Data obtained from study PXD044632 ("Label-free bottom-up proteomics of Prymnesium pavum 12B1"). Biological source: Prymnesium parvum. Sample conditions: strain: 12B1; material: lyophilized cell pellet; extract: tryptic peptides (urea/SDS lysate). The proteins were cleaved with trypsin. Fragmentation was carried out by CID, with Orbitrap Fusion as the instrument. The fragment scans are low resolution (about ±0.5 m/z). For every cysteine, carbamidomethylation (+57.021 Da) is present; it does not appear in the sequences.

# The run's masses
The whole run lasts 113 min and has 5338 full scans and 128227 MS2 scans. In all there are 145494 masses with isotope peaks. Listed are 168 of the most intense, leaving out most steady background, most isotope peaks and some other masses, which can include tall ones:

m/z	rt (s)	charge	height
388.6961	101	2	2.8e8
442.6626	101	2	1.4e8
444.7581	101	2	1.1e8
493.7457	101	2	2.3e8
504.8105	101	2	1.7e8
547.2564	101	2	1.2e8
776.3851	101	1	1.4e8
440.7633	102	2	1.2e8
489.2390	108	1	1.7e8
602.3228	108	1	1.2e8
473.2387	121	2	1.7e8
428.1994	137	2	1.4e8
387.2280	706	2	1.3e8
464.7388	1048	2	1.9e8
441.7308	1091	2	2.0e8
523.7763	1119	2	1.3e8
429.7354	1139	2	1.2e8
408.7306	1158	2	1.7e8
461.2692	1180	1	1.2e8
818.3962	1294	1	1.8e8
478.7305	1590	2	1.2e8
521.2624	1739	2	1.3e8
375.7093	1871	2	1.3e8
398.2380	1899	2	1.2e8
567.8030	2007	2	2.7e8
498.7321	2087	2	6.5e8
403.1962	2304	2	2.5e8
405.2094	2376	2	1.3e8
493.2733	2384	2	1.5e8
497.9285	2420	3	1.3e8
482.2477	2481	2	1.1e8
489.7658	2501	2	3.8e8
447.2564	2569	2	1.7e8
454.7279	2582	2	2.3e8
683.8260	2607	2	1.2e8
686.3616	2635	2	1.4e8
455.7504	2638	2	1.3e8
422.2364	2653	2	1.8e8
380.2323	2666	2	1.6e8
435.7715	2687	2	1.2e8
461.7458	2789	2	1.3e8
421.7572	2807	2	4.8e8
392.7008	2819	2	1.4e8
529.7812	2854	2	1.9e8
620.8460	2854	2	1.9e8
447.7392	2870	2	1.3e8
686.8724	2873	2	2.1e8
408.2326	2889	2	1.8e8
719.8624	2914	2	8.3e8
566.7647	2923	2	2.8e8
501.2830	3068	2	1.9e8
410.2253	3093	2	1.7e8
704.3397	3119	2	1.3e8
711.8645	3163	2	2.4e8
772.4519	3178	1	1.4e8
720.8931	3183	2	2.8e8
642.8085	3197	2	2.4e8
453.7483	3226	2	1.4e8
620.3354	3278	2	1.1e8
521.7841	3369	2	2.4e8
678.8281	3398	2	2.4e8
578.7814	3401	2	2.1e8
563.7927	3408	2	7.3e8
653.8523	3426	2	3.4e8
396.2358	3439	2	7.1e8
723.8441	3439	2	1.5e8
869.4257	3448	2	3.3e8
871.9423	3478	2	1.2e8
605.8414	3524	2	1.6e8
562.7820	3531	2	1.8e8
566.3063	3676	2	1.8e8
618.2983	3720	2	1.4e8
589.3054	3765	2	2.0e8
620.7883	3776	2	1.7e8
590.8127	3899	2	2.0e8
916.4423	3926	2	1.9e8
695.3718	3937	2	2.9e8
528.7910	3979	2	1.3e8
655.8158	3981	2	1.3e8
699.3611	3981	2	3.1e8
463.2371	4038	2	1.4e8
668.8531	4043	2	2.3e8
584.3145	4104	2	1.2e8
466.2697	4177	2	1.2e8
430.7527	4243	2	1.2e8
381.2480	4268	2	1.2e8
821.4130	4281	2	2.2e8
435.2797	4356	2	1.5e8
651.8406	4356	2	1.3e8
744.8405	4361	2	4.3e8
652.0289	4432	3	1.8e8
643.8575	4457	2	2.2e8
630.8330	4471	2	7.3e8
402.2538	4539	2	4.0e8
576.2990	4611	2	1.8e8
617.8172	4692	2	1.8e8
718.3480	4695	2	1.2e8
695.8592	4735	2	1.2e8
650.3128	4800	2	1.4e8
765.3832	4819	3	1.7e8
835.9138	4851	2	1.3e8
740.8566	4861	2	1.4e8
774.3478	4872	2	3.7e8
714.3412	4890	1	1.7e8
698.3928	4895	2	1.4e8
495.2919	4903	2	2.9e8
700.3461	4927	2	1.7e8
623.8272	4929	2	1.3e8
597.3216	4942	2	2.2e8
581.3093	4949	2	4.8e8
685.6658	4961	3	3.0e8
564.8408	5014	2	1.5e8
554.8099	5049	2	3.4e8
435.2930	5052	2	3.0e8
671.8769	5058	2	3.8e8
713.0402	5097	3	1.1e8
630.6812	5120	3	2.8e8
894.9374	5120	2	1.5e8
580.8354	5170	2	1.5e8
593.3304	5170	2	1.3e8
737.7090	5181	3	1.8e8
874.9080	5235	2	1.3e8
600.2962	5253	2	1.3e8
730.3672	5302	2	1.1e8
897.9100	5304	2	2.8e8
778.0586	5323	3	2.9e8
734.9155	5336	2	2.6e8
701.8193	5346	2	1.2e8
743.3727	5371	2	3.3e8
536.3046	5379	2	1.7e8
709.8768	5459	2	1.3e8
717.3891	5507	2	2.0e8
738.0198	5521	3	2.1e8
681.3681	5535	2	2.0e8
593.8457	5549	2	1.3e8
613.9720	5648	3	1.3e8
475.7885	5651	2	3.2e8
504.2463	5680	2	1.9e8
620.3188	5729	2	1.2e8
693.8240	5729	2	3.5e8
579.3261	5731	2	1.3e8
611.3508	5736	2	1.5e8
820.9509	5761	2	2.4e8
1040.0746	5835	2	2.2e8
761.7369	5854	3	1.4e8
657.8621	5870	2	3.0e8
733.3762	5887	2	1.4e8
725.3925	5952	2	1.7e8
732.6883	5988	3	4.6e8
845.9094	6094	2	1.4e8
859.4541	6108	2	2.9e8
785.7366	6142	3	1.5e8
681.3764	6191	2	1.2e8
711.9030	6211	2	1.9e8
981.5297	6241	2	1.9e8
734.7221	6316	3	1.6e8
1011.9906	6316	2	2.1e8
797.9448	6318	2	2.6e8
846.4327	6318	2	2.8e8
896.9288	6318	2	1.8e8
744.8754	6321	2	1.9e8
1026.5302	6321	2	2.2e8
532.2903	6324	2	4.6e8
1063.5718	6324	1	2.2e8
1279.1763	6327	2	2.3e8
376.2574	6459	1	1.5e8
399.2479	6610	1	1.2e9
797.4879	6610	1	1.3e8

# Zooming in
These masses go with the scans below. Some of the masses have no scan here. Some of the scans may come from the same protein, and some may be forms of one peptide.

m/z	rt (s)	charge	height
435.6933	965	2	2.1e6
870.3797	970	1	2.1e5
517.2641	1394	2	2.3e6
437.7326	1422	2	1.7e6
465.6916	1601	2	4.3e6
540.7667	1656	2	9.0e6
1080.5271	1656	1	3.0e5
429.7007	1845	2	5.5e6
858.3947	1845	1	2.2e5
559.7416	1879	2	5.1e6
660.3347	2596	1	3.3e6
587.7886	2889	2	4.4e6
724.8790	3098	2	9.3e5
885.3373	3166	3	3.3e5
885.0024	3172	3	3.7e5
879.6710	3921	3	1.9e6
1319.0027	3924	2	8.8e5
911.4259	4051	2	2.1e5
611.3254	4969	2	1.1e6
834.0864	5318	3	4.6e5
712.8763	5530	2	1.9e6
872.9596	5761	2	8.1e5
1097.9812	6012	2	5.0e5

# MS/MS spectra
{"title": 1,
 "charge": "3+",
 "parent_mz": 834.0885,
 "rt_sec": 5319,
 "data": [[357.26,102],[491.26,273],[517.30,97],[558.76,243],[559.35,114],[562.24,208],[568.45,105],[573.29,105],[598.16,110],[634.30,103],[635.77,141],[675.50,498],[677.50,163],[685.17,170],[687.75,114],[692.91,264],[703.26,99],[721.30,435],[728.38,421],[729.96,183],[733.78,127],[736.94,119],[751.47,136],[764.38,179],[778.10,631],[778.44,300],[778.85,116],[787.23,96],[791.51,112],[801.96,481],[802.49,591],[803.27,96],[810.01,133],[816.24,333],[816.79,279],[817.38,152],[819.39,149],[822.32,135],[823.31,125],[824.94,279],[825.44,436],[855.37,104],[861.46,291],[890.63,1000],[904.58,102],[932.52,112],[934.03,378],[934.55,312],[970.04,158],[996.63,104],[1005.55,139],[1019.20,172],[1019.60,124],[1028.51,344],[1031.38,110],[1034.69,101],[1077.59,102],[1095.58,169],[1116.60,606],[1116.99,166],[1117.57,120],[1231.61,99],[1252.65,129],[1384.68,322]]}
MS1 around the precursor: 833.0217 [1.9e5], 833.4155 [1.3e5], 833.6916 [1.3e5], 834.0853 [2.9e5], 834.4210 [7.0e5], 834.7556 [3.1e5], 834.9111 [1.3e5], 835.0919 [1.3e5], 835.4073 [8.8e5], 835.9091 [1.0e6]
Potential peptides:
- SSCEGLSPPIKIDPSASVLAGDATK (prob. 0.99)
Source protein: Uncharacterized protein (AB1Y20_015623, A0AB34K125)
Labelled peaks: 491.26 y5; 558.76 y12^2; 562.24 y6; 634.30 b6; 675.50 y7; 692.91 b13^2; 703.26 b7-H2O; 721.30 b7; 736.94 y15^2; 861.46 y9; 890.63 y18^2; 904.58 b18-H2O^2; 932.52 y10; 934.03 y19^2; 970.04 b19^2; 996.63 b20-H2O^2; 1005.55 b20^2; 1019.20 y21^2; 1028.51 b10; 1116.60 y12; 1231.61 y13; 1384.68 b13

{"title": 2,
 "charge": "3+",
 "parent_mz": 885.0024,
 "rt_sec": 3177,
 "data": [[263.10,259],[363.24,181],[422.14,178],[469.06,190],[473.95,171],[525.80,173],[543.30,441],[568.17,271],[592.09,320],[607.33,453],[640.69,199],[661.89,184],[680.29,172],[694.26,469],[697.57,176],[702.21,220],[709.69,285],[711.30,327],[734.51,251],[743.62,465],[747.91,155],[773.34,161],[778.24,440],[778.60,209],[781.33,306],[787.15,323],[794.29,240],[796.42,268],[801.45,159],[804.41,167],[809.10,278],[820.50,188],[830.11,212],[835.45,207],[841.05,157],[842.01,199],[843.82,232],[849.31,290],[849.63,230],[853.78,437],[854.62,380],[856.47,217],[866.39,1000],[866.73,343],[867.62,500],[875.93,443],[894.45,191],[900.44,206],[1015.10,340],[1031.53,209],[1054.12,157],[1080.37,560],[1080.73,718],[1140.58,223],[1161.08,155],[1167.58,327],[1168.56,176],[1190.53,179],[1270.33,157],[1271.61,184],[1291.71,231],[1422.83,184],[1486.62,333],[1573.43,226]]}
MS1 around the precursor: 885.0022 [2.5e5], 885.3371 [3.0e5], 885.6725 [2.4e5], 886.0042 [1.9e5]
Potential peptides:
- FGCSGSDGCSDDQISPSDSSPM(ox)STR (prob. 0.90)
Source protein: Uncharacterized protein (AB1Y20_015623, A0AB34K125)
Labelled peaks: 363.24 y3; 568.17 a6; 607.33 y5; 640.69 y12^2; 694.26 y6; 711.30 b7; 743.62 b14^2; 778.24 b15-H2O^2; 781.33 y7; 787.15 b15^2; 900.44 a9; 1015.10 b20-H2O^2 or b10; 1080.73 y10; 1167.58 y11; 1168.56 y11+i; 1486.62 b14; 1573.43 b15

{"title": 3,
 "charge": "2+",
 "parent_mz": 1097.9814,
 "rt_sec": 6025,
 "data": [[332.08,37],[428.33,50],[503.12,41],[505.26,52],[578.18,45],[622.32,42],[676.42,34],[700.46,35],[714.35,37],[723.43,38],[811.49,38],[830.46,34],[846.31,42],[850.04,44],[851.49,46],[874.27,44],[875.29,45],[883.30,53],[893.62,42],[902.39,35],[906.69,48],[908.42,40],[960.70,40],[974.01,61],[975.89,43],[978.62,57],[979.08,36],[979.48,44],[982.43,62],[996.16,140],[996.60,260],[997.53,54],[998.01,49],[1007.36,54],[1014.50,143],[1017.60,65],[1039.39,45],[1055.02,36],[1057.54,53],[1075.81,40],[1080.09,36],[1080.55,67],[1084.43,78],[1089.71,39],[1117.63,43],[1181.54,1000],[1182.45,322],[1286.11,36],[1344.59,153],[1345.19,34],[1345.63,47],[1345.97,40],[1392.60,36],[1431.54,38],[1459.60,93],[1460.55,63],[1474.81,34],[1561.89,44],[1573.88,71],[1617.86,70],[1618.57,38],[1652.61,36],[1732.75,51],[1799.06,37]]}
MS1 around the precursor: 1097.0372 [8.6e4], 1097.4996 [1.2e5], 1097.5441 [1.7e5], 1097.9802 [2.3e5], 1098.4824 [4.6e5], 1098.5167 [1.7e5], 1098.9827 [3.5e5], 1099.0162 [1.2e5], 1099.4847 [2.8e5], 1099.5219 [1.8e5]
Potential peptides:
- TFTIDGTDYPPLCM(ox)GFESK (prob. 0.99)
Source protein: Uncharacterized protein (AB1Y20_015623, A0AB34K125)
Labelled peaks: 332.08 b3-H2O; 578.18 b5; 714.35 y6; 851.49 b8; 874.27 y7; 974.01 y17^2; 996.60 b9-H2O; 997.53 b9-H2O+i; 1014.50 b9; 1084.43 y9; 1181.54 y10; 1182.45 y10+i; 1344.59 y11; 1459.60 y12; 1460.55 y12+i; 1732.75 y15

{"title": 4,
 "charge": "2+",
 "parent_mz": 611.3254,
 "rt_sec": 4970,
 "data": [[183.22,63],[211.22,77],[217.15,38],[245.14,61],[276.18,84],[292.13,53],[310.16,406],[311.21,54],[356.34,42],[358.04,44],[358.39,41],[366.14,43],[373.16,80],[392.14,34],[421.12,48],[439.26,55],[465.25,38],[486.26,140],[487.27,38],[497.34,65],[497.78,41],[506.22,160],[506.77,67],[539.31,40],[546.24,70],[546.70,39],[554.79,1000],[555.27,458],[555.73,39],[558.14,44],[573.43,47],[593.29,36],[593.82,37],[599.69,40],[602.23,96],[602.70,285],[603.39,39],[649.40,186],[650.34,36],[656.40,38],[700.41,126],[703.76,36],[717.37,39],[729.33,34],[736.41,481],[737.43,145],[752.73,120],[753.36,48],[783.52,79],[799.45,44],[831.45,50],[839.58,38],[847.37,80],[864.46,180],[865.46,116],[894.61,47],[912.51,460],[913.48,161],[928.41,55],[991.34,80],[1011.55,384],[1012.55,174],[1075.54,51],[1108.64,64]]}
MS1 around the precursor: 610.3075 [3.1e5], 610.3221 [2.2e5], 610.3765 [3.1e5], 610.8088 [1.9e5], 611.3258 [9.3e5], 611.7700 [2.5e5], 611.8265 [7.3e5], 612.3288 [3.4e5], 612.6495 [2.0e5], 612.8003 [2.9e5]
Potential peptides:
- LPFQSPIEYK (prob. 0.99)
Source protein: Plastid lipid-associated protein/fibrillin conserved domain-containing protein (AB1Y20_005559, A0AB34J4N2)
Labelled peaks: 183.22 a2; 211.22 b2; 292.13 y2-H2O; 310.16 y2; 439.26 y3; 486.26 b4; 487.27 b4+i; 506.22 y8^2; 554.79 y9^2; 573.43 b5; 602.23 precursor-H2O^2; 649.40 y5; 650.34 y5+i; 736.41 y6; 737.43 y6+i; 783.52 b7; 847.37 y7-NH3; 864.46 y7; 865.46 y7+i; 894.61 b8-H2O; 912.51 b8; 913.48 b8+i; 1011.55 y8; 1012.55 y8+i; 1075.54 b9; 1108.64 y9

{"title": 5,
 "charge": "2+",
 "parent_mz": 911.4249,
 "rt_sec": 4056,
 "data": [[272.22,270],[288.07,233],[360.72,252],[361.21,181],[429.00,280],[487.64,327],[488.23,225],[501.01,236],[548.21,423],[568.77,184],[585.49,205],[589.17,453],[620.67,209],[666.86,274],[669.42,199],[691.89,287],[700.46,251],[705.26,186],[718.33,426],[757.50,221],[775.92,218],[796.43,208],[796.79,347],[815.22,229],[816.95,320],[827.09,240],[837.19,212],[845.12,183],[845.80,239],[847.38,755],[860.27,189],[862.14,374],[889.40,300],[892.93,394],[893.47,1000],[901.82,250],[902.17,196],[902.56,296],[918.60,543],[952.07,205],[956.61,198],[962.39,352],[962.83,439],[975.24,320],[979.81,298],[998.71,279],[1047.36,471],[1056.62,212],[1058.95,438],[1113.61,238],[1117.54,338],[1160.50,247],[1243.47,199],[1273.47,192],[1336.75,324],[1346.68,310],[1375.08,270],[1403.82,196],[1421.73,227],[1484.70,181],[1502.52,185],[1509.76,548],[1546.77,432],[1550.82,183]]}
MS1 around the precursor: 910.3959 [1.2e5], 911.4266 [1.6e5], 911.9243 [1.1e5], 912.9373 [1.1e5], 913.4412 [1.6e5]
Potential peptides:
- LAQYGELEAEETSEPR (prob. 0.99)
Source protein: ATP-dependent transporter ycf16 (AB1Y20_012267, A0AB34IQR4)
Labelled peaks: 272.22 y2; 488.23 y4; 589.17 y5; 718.33 y6; 757.50 b7-H2O; 847.38 y7; 902.56 precursor-H2O^2; 918.60 y8; 975.24 b9; 1047.36 y9; 1160.50 y10; 1346.68 y12; 1421.73 b13; 1509.76 y13; 1550.82 b14

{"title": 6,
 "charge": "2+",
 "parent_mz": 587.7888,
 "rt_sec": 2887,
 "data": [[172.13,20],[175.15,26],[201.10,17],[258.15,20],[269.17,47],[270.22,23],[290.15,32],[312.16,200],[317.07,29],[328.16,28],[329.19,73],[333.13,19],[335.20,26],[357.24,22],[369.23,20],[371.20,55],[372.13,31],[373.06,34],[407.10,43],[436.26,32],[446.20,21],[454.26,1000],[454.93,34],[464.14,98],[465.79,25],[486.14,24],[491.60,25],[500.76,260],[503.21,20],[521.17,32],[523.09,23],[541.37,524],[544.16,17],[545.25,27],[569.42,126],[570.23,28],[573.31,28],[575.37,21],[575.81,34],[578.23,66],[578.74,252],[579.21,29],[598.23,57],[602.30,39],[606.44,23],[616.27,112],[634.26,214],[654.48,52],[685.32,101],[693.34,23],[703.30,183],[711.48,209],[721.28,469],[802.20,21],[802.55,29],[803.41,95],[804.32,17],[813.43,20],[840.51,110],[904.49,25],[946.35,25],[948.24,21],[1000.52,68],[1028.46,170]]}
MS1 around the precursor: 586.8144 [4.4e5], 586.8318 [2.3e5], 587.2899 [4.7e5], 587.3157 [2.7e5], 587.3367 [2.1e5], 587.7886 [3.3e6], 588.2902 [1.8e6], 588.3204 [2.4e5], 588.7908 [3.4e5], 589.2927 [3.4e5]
Relative to scan 1, this peptide measures about 1325.68 Da lighter. Shared peaks include that scan's b6, b7 and b10.
Potential peptides:
- SSCEGLSPPIK (prob. 0.99)
Source protein: Uncharacterized protein (AB1Y20_015623, A0AB34K125)
Labelled peaks: 175.15 b2; 317.07 b3-H2O; 335.20 b3; 357.24 y3; 446.20 b4-H2O; 454.26 y4; 464.14 b4; 500.76 y9^2; 503.21 b5-H2O; 521.17 b5; 541.37 y5; 578.74 precursor-H2O^2; 616.27 b6-H2O; 634.26 b6; 654.48 y6; 703.30 b7-H2O; 711.48 y7; 721.28 b7; 840.51 y8; 1028.46 b10

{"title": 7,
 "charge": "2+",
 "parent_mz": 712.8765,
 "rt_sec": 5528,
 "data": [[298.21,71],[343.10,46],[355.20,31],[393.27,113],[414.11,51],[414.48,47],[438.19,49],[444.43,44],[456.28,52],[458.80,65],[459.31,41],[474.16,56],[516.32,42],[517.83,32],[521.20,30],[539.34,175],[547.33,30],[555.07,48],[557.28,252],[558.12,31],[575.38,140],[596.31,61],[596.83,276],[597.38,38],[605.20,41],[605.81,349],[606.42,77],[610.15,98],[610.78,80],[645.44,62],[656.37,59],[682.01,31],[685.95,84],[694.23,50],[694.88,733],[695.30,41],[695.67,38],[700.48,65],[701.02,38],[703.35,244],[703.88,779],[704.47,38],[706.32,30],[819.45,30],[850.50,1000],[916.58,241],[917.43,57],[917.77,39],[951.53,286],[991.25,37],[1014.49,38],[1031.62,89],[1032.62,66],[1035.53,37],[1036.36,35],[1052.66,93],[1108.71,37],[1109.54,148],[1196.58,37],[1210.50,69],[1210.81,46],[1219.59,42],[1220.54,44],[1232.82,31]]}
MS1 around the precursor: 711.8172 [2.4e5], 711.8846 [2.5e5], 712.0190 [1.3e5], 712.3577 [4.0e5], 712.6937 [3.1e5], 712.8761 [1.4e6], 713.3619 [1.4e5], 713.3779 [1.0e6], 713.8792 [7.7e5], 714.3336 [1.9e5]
Potential peptides:
- LTTGTTPFNVFAR (prob. 0.99)
Source protein: Uncharacterized protein (AB1Y20_021594, A0AB34JJ55)
Labelled peaks: 298.21 b3-H2O; 355.20 b4-H2O; 393.27 y3; 456.28 b5-H2O; 547.33 a6; 557.28 b6-H2O; 558.12 b6-H2O+i; 575.38 b6; 596.83 y11-H2O^2; 605.81 y11^2; 606.42 y5; 656.37 y12^2; 703.88 precursor-H2O^2; 819.45 b8; 850.50 y7; 916.58 b9-NH3; 917.43 b9-NH3+i; 951.53 y8; 1014.49 b10-H2O; 1032.62 b10; 1035.53 y9-NH3; 1052.66 y9; 1109.54 y10; 1210.81 y11

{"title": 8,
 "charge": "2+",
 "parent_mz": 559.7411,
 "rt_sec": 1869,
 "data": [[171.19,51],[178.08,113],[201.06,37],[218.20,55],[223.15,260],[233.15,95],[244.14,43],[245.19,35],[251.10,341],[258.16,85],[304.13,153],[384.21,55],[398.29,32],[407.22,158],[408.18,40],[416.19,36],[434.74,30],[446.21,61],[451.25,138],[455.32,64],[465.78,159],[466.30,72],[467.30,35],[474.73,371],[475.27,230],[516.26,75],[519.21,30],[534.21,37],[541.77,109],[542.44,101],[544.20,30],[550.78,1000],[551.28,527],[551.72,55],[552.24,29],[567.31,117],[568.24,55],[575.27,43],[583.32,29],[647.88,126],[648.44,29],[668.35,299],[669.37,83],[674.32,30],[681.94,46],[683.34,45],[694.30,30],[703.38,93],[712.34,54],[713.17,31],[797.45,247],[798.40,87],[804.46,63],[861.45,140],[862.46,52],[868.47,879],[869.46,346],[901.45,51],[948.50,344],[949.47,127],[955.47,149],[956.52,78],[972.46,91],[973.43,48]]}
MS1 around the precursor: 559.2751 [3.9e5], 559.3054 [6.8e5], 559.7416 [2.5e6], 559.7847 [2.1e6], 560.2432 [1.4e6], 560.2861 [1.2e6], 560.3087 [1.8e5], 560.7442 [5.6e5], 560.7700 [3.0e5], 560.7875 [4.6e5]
Potential peptides:
- YSAETCPYK (prob. 0.99)
Source protein: Uncharacterized protein (AB1Y20_015623, A0AB34K125)
Labelled peaks: 223.15 a2; 233.15 b2-H2O; 251.10 b2; 304.13 b3-H2O; 407.22 y3; 408.18 y3+i; 434.74 y7^2; 451.25 b4; 534.21 b5-H2O; 550.78 precursor-H2O^2; 552.24 b5; 567.31 y4; 568.24 y4+i; 668.35 y5; 669.37 y5+i; 694.30 b6-H2O; 712.34 b6; 713.17 b6+i; 797.45 y6; 798.40 y6+i; 868.47 y7; 869.46 y7+i; 955.47 y8; 956.52 y8+i; 972.46 b8; 973.43 b8+i

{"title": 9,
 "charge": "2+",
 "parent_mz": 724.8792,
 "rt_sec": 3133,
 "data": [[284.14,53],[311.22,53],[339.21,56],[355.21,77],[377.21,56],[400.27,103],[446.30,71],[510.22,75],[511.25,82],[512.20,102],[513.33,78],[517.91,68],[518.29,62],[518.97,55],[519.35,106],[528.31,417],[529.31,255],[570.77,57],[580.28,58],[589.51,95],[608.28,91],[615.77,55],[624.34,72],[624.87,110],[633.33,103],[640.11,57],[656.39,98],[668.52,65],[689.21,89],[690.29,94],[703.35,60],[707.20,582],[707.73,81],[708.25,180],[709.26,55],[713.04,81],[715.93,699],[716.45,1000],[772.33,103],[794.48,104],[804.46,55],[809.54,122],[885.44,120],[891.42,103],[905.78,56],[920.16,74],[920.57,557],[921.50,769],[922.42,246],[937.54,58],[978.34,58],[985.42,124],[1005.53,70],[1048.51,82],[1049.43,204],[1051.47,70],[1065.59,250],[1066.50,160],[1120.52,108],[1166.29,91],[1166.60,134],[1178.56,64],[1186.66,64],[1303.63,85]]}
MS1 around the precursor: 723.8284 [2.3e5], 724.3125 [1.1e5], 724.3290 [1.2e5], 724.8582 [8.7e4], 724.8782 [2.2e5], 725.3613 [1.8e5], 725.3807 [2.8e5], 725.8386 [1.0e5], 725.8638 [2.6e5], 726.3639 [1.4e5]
Potential peptides:
- QAAISSGTTISVDAK (prob. 0.70)
- another sequence or form (prob. 0.30)
Source protein: Uncharacterized protein (AB1Y20_015623, A0AB34K125), if the peptide is right
Labelled peaks: 446.30 y9^2; 519.35 y5; 715.93 precursor-H2O^2; 891.42 y9; 1048.51 y11-NH3; 1065.59 y11; 1066.50 y11+i; 1178.56 y12; 1303.63 y14-NH3

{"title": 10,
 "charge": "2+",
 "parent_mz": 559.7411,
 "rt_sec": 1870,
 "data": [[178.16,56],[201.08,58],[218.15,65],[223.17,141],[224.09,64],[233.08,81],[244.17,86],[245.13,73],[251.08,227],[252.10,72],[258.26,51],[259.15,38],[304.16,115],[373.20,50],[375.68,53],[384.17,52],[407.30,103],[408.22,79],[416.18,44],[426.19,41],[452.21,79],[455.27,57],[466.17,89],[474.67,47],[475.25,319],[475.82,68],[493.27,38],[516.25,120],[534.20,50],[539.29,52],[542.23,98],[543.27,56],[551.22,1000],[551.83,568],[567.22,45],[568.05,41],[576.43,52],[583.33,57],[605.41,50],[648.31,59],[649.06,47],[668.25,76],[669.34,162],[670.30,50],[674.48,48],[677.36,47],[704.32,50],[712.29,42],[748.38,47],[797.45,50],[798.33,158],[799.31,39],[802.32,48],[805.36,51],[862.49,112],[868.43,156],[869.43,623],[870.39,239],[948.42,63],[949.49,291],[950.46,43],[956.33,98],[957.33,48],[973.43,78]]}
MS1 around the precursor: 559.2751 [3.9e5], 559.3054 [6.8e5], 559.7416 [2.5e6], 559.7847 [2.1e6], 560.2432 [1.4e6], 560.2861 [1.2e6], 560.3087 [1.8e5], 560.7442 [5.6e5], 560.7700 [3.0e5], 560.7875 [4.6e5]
The same precursor as scan 8 and at about the same time. The peaks in common include that scan's b2, b6, y3, y4, y5, y6 and y7.
Potential peptides:
- YSAETCPYK (prob. 0.99)
Source protein: Uncharacterized protein (AB1Y20_015623, A0AB34K125)
Labelled peaks: 223.17 a2; 233.08 b2-H2O; 251.08 b2; 304.16 b3-H2O; 407.30 y3; 534.20 b5-H2O; 567.22 y4; 668.25 y5; 712.29 b6; 797.45 y6; 868.43 y7

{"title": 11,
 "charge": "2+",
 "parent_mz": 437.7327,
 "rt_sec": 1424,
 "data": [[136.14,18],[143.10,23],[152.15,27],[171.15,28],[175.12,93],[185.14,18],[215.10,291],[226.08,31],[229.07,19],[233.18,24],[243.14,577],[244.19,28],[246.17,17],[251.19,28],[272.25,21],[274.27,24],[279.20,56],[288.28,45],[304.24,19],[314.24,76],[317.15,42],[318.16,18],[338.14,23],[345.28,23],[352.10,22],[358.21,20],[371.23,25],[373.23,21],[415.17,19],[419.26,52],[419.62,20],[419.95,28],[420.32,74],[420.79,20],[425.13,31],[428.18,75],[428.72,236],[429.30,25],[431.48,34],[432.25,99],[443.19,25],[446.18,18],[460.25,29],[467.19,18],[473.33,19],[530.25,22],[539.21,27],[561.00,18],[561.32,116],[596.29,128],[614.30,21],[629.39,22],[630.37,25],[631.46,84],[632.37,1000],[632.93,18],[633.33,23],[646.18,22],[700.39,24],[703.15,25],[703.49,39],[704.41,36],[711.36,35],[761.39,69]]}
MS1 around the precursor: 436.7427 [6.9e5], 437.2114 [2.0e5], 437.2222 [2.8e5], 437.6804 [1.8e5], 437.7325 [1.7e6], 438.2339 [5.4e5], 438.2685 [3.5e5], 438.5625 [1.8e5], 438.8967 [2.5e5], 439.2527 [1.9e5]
Potential peptides:
- LEAESAVR (prob. 0.99)
Source protein: Plastid lipid-associated protein/fibrillin conserved domain-containing protein (AB1Y20_005559, A0AB34J4N2)
Labelled peaks: 175.12 y1; 215.10 a2; 243.14 b2; 274.27 y2; 314.24 b3; 345.28 y3; 425.13 b4-H2O; 428.72 precursor-H2O^2; 432.25 y4; 443.19 b4; 530.25 b5; 561.32 y5; 614.30 y6-H2O; 632.37 y6; 700.39 b7; 761.39 y7

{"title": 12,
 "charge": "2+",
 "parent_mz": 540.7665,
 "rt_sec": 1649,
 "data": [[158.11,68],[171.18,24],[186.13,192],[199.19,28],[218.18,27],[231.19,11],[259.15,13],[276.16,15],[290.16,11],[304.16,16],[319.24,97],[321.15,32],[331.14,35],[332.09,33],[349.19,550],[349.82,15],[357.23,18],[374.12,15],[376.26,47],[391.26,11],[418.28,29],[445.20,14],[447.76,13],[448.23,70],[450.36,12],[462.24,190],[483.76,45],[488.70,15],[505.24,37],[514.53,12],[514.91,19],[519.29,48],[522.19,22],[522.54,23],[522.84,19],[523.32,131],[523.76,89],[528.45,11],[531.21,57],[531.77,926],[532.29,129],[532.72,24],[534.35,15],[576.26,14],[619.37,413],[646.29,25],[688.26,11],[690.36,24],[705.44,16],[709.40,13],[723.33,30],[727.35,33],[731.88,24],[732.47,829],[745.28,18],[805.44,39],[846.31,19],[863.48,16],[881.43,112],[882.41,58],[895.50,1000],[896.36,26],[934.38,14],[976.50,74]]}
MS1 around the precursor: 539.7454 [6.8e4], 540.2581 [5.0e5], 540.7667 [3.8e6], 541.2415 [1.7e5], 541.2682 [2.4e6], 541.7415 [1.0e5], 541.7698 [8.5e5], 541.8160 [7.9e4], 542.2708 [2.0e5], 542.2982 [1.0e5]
Potential peptides:
- NAYINEGTAK (prob. 0.99)
Source protein: Uncharacterized protein (AB1Y20_015623, A0AB34K125)
Labelled peaks: 158.11 a2; 186.13 b2; 218.18 y2; 319.24 y3; 321.15 a3; 331.14 b3-H2O; 349.19 b3; 376.26 y4; 448.23 y8^2; 462.24 b4; 483.76 y9^2; 505.24 y5; 531.77 precursor-H2O^2; 619.37 y6; 732.47 y7; 895.50 y8; 896.36 y8+i

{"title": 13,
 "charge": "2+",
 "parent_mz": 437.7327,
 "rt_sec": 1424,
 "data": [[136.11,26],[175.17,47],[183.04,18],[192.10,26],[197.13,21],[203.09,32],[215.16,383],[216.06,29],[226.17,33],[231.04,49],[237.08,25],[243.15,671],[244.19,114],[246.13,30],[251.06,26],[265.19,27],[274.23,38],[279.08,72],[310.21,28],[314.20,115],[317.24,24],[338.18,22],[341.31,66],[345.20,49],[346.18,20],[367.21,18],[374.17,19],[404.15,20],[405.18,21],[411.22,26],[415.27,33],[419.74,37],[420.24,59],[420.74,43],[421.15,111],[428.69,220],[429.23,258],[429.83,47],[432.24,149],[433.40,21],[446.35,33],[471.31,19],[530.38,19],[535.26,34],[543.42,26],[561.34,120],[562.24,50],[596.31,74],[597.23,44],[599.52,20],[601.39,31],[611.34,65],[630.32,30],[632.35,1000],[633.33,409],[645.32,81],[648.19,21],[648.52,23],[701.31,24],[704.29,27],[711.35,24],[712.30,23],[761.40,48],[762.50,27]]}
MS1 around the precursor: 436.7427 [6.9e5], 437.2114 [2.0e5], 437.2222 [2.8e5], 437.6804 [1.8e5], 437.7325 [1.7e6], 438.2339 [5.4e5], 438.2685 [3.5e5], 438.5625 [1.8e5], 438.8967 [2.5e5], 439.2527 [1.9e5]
Same precursor as scan 11 and at about the same time. The peaks in common include scan 11's b3, y1, y2, y3, y4, y5, y6 and y7.
Potential peptides:
- LEAESAVR (prob. 0.99)
Source protein: Plastid lipid-associated protein/fibrillin conserved domain-containing protein (AB1Y20_005559, A0AB34J4N2)
Labelled peaks: 175.17 y1; 215.16 a2; 243.15 b2; 274.23 y2; 314.20 b3; 345.20 y3; 428.69 precursor-H2O^2; 432.24 y4; 433.40 y4+i; 561.34 y5; 562.24 y5+i; 601.39 b6; 632.35 y6; 633.33 y6+i; 761.40 y7; 762.50 y7+i

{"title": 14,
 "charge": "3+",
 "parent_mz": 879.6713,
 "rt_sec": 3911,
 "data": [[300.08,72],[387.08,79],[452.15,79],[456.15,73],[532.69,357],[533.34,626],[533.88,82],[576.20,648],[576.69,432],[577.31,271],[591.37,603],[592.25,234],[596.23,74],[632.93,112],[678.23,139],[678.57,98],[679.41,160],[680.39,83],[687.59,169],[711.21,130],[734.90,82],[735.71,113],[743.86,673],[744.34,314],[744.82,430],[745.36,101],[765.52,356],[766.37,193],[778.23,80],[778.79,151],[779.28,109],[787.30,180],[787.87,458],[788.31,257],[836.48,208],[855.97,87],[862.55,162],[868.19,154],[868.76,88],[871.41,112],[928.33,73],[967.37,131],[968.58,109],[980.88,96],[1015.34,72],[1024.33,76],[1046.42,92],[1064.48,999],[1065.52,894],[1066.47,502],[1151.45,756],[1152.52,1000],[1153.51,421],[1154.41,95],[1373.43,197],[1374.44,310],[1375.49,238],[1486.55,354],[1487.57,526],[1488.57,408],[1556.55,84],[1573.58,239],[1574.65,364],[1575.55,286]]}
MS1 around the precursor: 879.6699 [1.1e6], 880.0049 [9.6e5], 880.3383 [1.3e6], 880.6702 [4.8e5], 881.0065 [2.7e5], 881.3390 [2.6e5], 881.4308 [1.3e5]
Relative to scan 2, the neutral mass is about 15.99 Da lighter. Recurring here: scan 2's b7, b14, b14^2, b15 and b15^2. Moved by the same mass, divided by the ion's charge: scan 2's y5 to 591.37, y7 to 765.52, y10 to 1064.48, y11 to 1151.45, y12^2 to 632.93.
Potential peptides:
- FGCSGSDGCSDDQISPSDSSPMSTR (prob. 0.99)
Source protein: Uncharacterized protein (AB1Y20_015623, A0AB34K125)
Labelled peaks: 452.15 b4; 532.69 y10^2; 576.20 y11^2; 591.37 y5; 592.25 y5+i; 596.23 b6; 632.93 y12^2; 678.23 y6 or b13-H2O^2; 687.59 b13^2; 711.21 b7; 734.90 b14-H2O^2; 743.86 b14^2; 765.52 y7; 766.37 y7+i; 778.23 b15-H2O^2; 787.30 b15^2; 928.33 b9; 967.37 y9; 1015.34 b10; 1024.33 b20^2; 1046.42 y10-H2O; 1064.48 y10; 1151.45 y11; 1373.43 b13; 1486.55 b14; 1556.55 b15-NH3; 1573.58 b15

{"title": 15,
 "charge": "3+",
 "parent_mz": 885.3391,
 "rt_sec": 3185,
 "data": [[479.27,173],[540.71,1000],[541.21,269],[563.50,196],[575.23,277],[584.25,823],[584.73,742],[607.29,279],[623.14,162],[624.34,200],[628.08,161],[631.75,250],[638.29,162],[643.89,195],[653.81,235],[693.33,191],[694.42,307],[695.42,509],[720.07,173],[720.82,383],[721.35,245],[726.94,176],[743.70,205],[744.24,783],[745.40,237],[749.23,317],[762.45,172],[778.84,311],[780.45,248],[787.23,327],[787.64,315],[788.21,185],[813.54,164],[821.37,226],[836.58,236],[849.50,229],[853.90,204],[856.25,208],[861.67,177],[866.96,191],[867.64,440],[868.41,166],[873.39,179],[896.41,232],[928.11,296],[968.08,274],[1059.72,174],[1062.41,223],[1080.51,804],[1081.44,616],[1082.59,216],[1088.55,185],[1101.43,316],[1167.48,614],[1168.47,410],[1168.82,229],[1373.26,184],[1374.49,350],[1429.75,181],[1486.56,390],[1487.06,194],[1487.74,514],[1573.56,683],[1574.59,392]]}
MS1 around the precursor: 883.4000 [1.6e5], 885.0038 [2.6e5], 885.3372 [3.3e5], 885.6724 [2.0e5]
Potential peptides:
- FGCSGSDGCSDDQISPSDSSPM(ox)STR via the M+1 peak (prob. 0.85)
- another sequence or form (prob. 0.15)
Source protein: Uncharacterized protein (AB1Y20_015623, A0AB34K125)
Labelled peaks: 540.71 y10^2; 584.25 y11^2; 607.29 y5; 623.14 b12^2; 631.75 y12-H2O^2; 693.33 b7-H2O; 694.42 y6; 744.24 b14^2; 762.45 y14^2; 787.23 b15^2; 896.41 y8; 1062.41 y10-H2O; 1080.51 y10; 1081.44 y10+i; 1101.43 y21^2; 1167.48 y11; 1168.47 y11+i; 1486.56 b14; 1573.56 b15; 1574.59 b15+i

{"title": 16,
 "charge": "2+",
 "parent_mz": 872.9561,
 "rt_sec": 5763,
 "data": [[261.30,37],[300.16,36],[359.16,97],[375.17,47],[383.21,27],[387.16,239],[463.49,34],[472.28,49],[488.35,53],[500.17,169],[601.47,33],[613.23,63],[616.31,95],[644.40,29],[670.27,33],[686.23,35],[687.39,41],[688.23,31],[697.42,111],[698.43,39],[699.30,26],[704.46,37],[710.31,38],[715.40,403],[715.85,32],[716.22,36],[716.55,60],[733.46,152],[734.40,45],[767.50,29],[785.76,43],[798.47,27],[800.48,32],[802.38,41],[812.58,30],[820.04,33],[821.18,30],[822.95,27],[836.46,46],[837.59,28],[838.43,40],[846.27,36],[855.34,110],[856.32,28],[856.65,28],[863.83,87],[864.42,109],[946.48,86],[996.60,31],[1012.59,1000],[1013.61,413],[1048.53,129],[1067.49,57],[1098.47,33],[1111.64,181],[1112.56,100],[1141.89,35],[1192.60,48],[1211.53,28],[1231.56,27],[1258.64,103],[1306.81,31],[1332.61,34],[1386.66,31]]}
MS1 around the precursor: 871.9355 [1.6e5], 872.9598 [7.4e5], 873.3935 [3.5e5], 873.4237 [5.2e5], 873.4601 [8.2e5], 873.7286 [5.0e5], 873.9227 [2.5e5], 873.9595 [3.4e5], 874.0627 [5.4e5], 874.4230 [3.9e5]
Potential peptides:
- ATLGGSFVPLNSLESPR (prob. 0.99)
Source protein: Solute carrier family 40 protein (AB1Y20_021690, A0AB34JJ00)
Labelled peaks: 359.16 y3; 488.35 y4; 601.47 y5; 616.31 b7-H2O; 715.40 b8-H2O; 733.46 b8; 734.40 b8+i; 802.38 y7; 812.58 b9-H2O; 863.83 precursor-H2O^2; 1012.59 y9; 1013.61 y9+i; 1111.64 y10; 1112.56 y10+i; 1258.64 y11; 1386.66 b14

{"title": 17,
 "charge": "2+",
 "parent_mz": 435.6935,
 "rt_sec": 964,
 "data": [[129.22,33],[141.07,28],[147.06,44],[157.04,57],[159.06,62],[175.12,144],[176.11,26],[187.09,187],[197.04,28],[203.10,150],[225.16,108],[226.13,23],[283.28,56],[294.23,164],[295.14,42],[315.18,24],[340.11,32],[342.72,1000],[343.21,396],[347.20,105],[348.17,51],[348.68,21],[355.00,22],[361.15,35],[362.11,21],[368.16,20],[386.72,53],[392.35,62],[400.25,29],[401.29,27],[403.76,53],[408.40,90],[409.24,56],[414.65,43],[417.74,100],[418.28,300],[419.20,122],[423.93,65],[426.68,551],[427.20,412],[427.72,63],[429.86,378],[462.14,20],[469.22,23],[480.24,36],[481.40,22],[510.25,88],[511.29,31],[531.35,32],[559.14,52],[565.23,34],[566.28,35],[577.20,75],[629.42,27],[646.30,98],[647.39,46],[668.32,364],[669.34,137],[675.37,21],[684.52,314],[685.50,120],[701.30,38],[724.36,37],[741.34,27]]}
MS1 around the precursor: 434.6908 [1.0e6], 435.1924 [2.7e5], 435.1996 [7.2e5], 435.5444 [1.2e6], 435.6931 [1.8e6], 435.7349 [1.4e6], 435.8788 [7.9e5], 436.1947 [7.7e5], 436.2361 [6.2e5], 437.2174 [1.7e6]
Potential peptides:
- SDGTTDFK (prob. 0.99)
Source protein: Uncharacterized protein (AB1Y20_015623, A0AB34K125)
Labelled peaks: 147.06 y1; 175.12 a2; 203.10 b2; 294.23 y2; 343.21 b4-H2O; 361.15 b4; 409.24 y3; 426.68 precursor-H2O^2; 462.14 b5; 510.25 y4; 511.29 y4+i; 559.14 b6-H2O; 577.20 b6; 668.32 y6; 669.34 y6+i; 724.36 b7

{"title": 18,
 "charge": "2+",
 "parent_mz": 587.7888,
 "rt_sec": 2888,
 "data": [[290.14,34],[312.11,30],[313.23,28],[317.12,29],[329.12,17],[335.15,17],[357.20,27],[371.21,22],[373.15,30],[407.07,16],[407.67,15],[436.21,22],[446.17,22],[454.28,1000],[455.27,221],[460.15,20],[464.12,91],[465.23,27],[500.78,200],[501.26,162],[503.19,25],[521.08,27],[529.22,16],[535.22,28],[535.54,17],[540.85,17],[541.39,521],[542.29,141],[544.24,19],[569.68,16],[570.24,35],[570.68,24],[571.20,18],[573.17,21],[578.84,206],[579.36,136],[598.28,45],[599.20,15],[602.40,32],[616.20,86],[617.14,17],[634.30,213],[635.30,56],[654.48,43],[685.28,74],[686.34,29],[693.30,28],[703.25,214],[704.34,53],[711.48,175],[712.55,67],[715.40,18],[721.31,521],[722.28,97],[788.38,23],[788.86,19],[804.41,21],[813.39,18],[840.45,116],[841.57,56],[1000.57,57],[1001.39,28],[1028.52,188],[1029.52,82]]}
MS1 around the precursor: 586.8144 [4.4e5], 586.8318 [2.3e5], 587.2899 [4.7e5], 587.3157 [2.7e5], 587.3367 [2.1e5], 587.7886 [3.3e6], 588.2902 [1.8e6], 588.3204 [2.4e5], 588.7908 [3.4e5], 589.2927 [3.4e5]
The same precursor as scan 6 and at about the same time. Recurring here: scan 6's b10, y3, y4, y5, y6, y7, y8 and y9^2.
Potential peptides:
- SSCEGLSPPIK (prob. 0.99)
Source protein: Uncharacterized protein (AB1Y20_015623, A0AB34K125)
Labelled peaks: 317.12 b3-H2O; 335.15 b3; 357.20 y3; 436.21 a4; 446.17 b4-H2O; 454.28 y4; 455.27 y4+i; 464.12 b4; 465.23 b4+i; 500.78 y9^2; 503.19 b5-H2O; 521.08 b5; 541.39 y5; 542.29 y5+i; 578.84 precursor-H2O^2; 616.20 b6-H2O; 617.14 b6-H2O+i; 634.30 b6; 635.30 b6+i; 654.48 y6; 693.30 a7; 703.25 b7-H2O; 704.34 b7-H2O+i; 711.48 y7; 712.55 y7+i; 721.31 b7; 722.28 b7+i; 840.45 y8; 841.57 y8+i; 1000.57 y9; 1001.39 y9+i; 1028.52 b10; 1029.52 b10+i

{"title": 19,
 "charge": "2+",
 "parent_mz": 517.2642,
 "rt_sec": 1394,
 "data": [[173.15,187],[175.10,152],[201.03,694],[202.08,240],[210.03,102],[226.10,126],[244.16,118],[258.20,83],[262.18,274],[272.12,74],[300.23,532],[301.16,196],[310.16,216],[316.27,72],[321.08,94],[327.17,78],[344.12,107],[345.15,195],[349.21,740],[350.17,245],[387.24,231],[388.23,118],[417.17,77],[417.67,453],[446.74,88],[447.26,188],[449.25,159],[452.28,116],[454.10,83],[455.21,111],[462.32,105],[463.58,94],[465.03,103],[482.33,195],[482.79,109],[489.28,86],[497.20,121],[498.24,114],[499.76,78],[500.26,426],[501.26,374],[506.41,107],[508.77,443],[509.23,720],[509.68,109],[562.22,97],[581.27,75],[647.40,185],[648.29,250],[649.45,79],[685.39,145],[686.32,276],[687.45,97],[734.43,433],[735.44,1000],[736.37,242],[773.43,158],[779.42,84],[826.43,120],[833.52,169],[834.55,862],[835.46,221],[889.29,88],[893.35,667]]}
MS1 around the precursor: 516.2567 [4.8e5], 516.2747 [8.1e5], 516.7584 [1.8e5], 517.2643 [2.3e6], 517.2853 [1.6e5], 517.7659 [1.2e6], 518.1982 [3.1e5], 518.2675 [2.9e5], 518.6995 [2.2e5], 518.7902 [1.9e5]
Potential peptides:
- AEVSQGLSSR (prob. 0.99)
Source protein: Plastid lipid-associated protein/fibrillin conserved domain-containing protein (AB1Y20_005559, A0AB34J4N2)
Labelled peaks: 173.15 a2; 175.10 y1; 201.03 b2; 244.16 y2-H2O; 262.18 y2; 272.12 a3; 300.23 b3; 349.21 y3; 350.17 y3+i; 387.24 b4; 417.67 y8^2; 462.32 y4; 497.20 b5-H2O; 647.40 y6; 685.39 b7; 734.43 y7; 833.52 y8

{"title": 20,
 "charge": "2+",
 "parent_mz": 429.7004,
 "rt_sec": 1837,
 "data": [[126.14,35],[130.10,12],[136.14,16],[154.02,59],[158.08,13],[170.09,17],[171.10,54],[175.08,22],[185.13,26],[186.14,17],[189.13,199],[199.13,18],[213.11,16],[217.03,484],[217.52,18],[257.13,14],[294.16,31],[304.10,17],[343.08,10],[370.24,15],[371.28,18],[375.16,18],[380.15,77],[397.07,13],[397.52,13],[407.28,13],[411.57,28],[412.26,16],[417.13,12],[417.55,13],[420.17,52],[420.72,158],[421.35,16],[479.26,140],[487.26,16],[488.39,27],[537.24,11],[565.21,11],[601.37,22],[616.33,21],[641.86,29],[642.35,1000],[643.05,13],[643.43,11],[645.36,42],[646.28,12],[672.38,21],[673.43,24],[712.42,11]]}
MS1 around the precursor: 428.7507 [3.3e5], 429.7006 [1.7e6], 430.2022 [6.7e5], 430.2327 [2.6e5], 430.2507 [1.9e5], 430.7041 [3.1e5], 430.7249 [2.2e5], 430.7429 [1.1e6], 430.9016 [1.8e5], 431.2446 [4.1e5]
Potential peptides:
- SEYGQFK (prob. 0.95)
Source protein: Uncharacterized protein (AB1Y20_015623, A0AB34K125)
Labelled peaks: 189.13 a2; 217.03 b2; 294.16 y2; 380.15 b3; 420.72 precursor-H2O^2; 479.26 y4; 642.35 y5

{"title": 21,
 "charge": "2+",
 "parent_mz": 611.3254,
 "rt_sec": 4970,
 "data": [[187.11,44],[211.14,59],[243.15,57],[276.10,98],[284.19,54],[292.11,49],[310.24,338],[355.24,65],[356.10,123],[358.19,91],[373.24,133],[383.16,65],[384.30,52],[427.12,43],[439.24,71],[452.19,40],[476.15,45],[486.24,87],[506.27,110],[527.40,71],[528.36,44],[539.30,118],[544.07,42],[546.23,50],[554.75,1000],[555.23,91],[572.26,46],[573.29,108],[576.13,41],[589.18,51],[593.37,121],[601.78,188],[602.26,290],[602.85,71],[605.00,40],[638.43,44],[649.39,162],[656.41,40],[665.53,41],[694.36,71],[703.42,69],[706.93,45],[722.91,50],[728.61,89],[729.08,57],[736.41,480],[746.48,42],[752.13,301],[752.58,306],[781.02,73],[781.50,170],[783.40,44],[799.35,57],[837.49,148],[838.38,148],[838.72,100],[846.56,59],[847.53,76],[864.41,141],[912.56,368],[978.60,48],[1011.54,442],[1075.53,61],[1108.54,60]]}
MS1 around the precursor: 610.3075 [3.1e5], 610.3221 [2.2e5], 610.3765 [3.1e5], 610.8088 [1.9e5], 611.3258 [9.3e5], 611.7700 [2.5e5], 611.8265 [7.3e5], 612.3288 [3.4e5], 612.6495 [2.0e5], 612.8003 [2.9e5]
Same precursor as scan 4 and at about the same time. Recurring here: that scan's y3, y5, y6, y7, y8, y8^2, y9 and y9^2.
Potential peptides:
- LPFQSPIEYK (prob. 0.99)
Source protein: Plastid lipid-associated protein/fibrillin conserved domain-containing protein (AB1Y20_005559, A0AB34J4N2)
Labelled peaks: 211.14 b2; 292.11 y2-H2O; 310.24 y2; 358.19 b3; 439.24 y3; 486.24 b4; 506.27 y8^2; 554.75 y9^2; 573.29 b5; 602.26 precursor-H2O^2; 649.39 y5; 736.41 y6; 783.40 b7; 847.53 y7-NH3; 864.41 y7; 912.56 b8; 1011.54 y8; 1075.53 b9; 1108.54 y9

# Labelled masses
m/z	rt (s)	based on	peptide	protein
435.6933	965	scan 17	SDGTTDFK	Uncharacterized protein (A0AB34K125)
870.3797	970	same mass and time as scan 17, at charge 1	SDGTTDFK	Uncharacterized protein (A0AB34K125)
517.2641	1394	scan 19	AEVSQGLSSR	Plastid lipid-associated protein/fibrillin conserved domain-containing protein (A0AB34J4N2)
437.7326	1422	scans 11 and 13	LEAESAVR	Plastid lipid-associated protein/fibrillin conserved domain-containing protein (A0AB34J4N2)
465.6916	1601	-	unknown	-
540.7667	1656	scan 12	NAYINEGTAK	Uncharacterized protein (A0AB34K125)
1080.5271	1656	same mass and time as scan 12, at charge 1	NAYINEGTAK	Uncharacterized protein (A0AB34K125)
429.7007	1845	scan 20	SEYGQFK	Uncharacterized protein (A0AB34K125)
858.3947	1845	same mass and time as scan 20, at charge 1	SEYGQFK	Uncharacterized protein (A0AB34K125)
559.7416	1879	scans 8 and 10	YSAETCPYK	Uncharacterized protein (A0AB34K125)
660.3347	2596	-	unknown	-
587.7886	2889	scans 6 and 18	SSCEGLSPPIK	Uncharacterized protein (A0AB34K125)
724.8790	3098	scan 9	QAAISSGTTISVDAK (uncertain)	Uncharacterized protein (A0AB34K125), if the peptide is right
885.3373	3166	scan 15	FGCSGSDGCSDDQISPSDSSPM(ox)STR via the M+1 peak	Uncharacterized protein (A0AB34K125)
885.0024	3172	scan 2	FGCSGSDGCSDDQISPSDSSPM(ox)STR	Uncharacterized protein (A0AB34K125)
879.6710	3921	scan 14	FGCSGSDGCSDDQISPSDSSPMSTR	Uncharacterized protein (A0AB34K125)
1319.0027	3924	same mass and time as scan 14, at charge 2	FGCSGSDGCSDDQISPSDSSPMSTR	Uncharacterized protein (A0AB34K125)
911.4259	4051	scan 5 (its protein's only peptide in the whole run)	LAQYGELEAEETSEPR	ATP-dependent transporter ycf16 (A0AB34IQR4) (rests on one peptide)
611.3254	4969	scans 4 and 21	LPFQSPIEYK	Plastid lipid-associated protein/fibrillin conserved domain-containing protein (A0AB34J4N2)
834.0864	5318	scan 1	SSCEGLSPPIKIDPSASVLAGDATK	Uncharacterized protein (A0AB34K125)
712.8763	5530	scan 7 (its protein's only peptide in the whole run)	LTTGTTPFNVFAR	Uncharacterized protein (A0AB34JJ55) (rests on one peptide)
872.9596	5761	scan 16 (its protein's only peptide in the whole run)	ATLGGSFVPLNSLESPR	Solute carrier family 40 protein (A0AB34JJ00) (rests on one peptide)
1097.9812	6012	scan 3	TFTIDGTDYPPLCM(ox)GFESK	Uncharacterized protein (A0AB34K125)

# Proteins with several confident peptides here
- Scans 1, 2, 3, 6, 8, 10, 12, 14, 15, 17, 18 and 20: 8 peptides of Uncharacterized protein (AB1Y20_015623, A0AB34K125). These scans cover residues 106-139, 155-179, 189-207, 214-220, 304-311 and 382-391 of its 402 residues. Scan 9 may belong here too.
- Scans 4, 11, 13, 19 and 21: 3 peptides of Plastid lipid-associated protein/fibrillin conserved domain-containing protein (AB1Y20_005559, A0AB34J4N2). These scans cover residues 110-119, 225-232 and 249-258 of its 310 residues.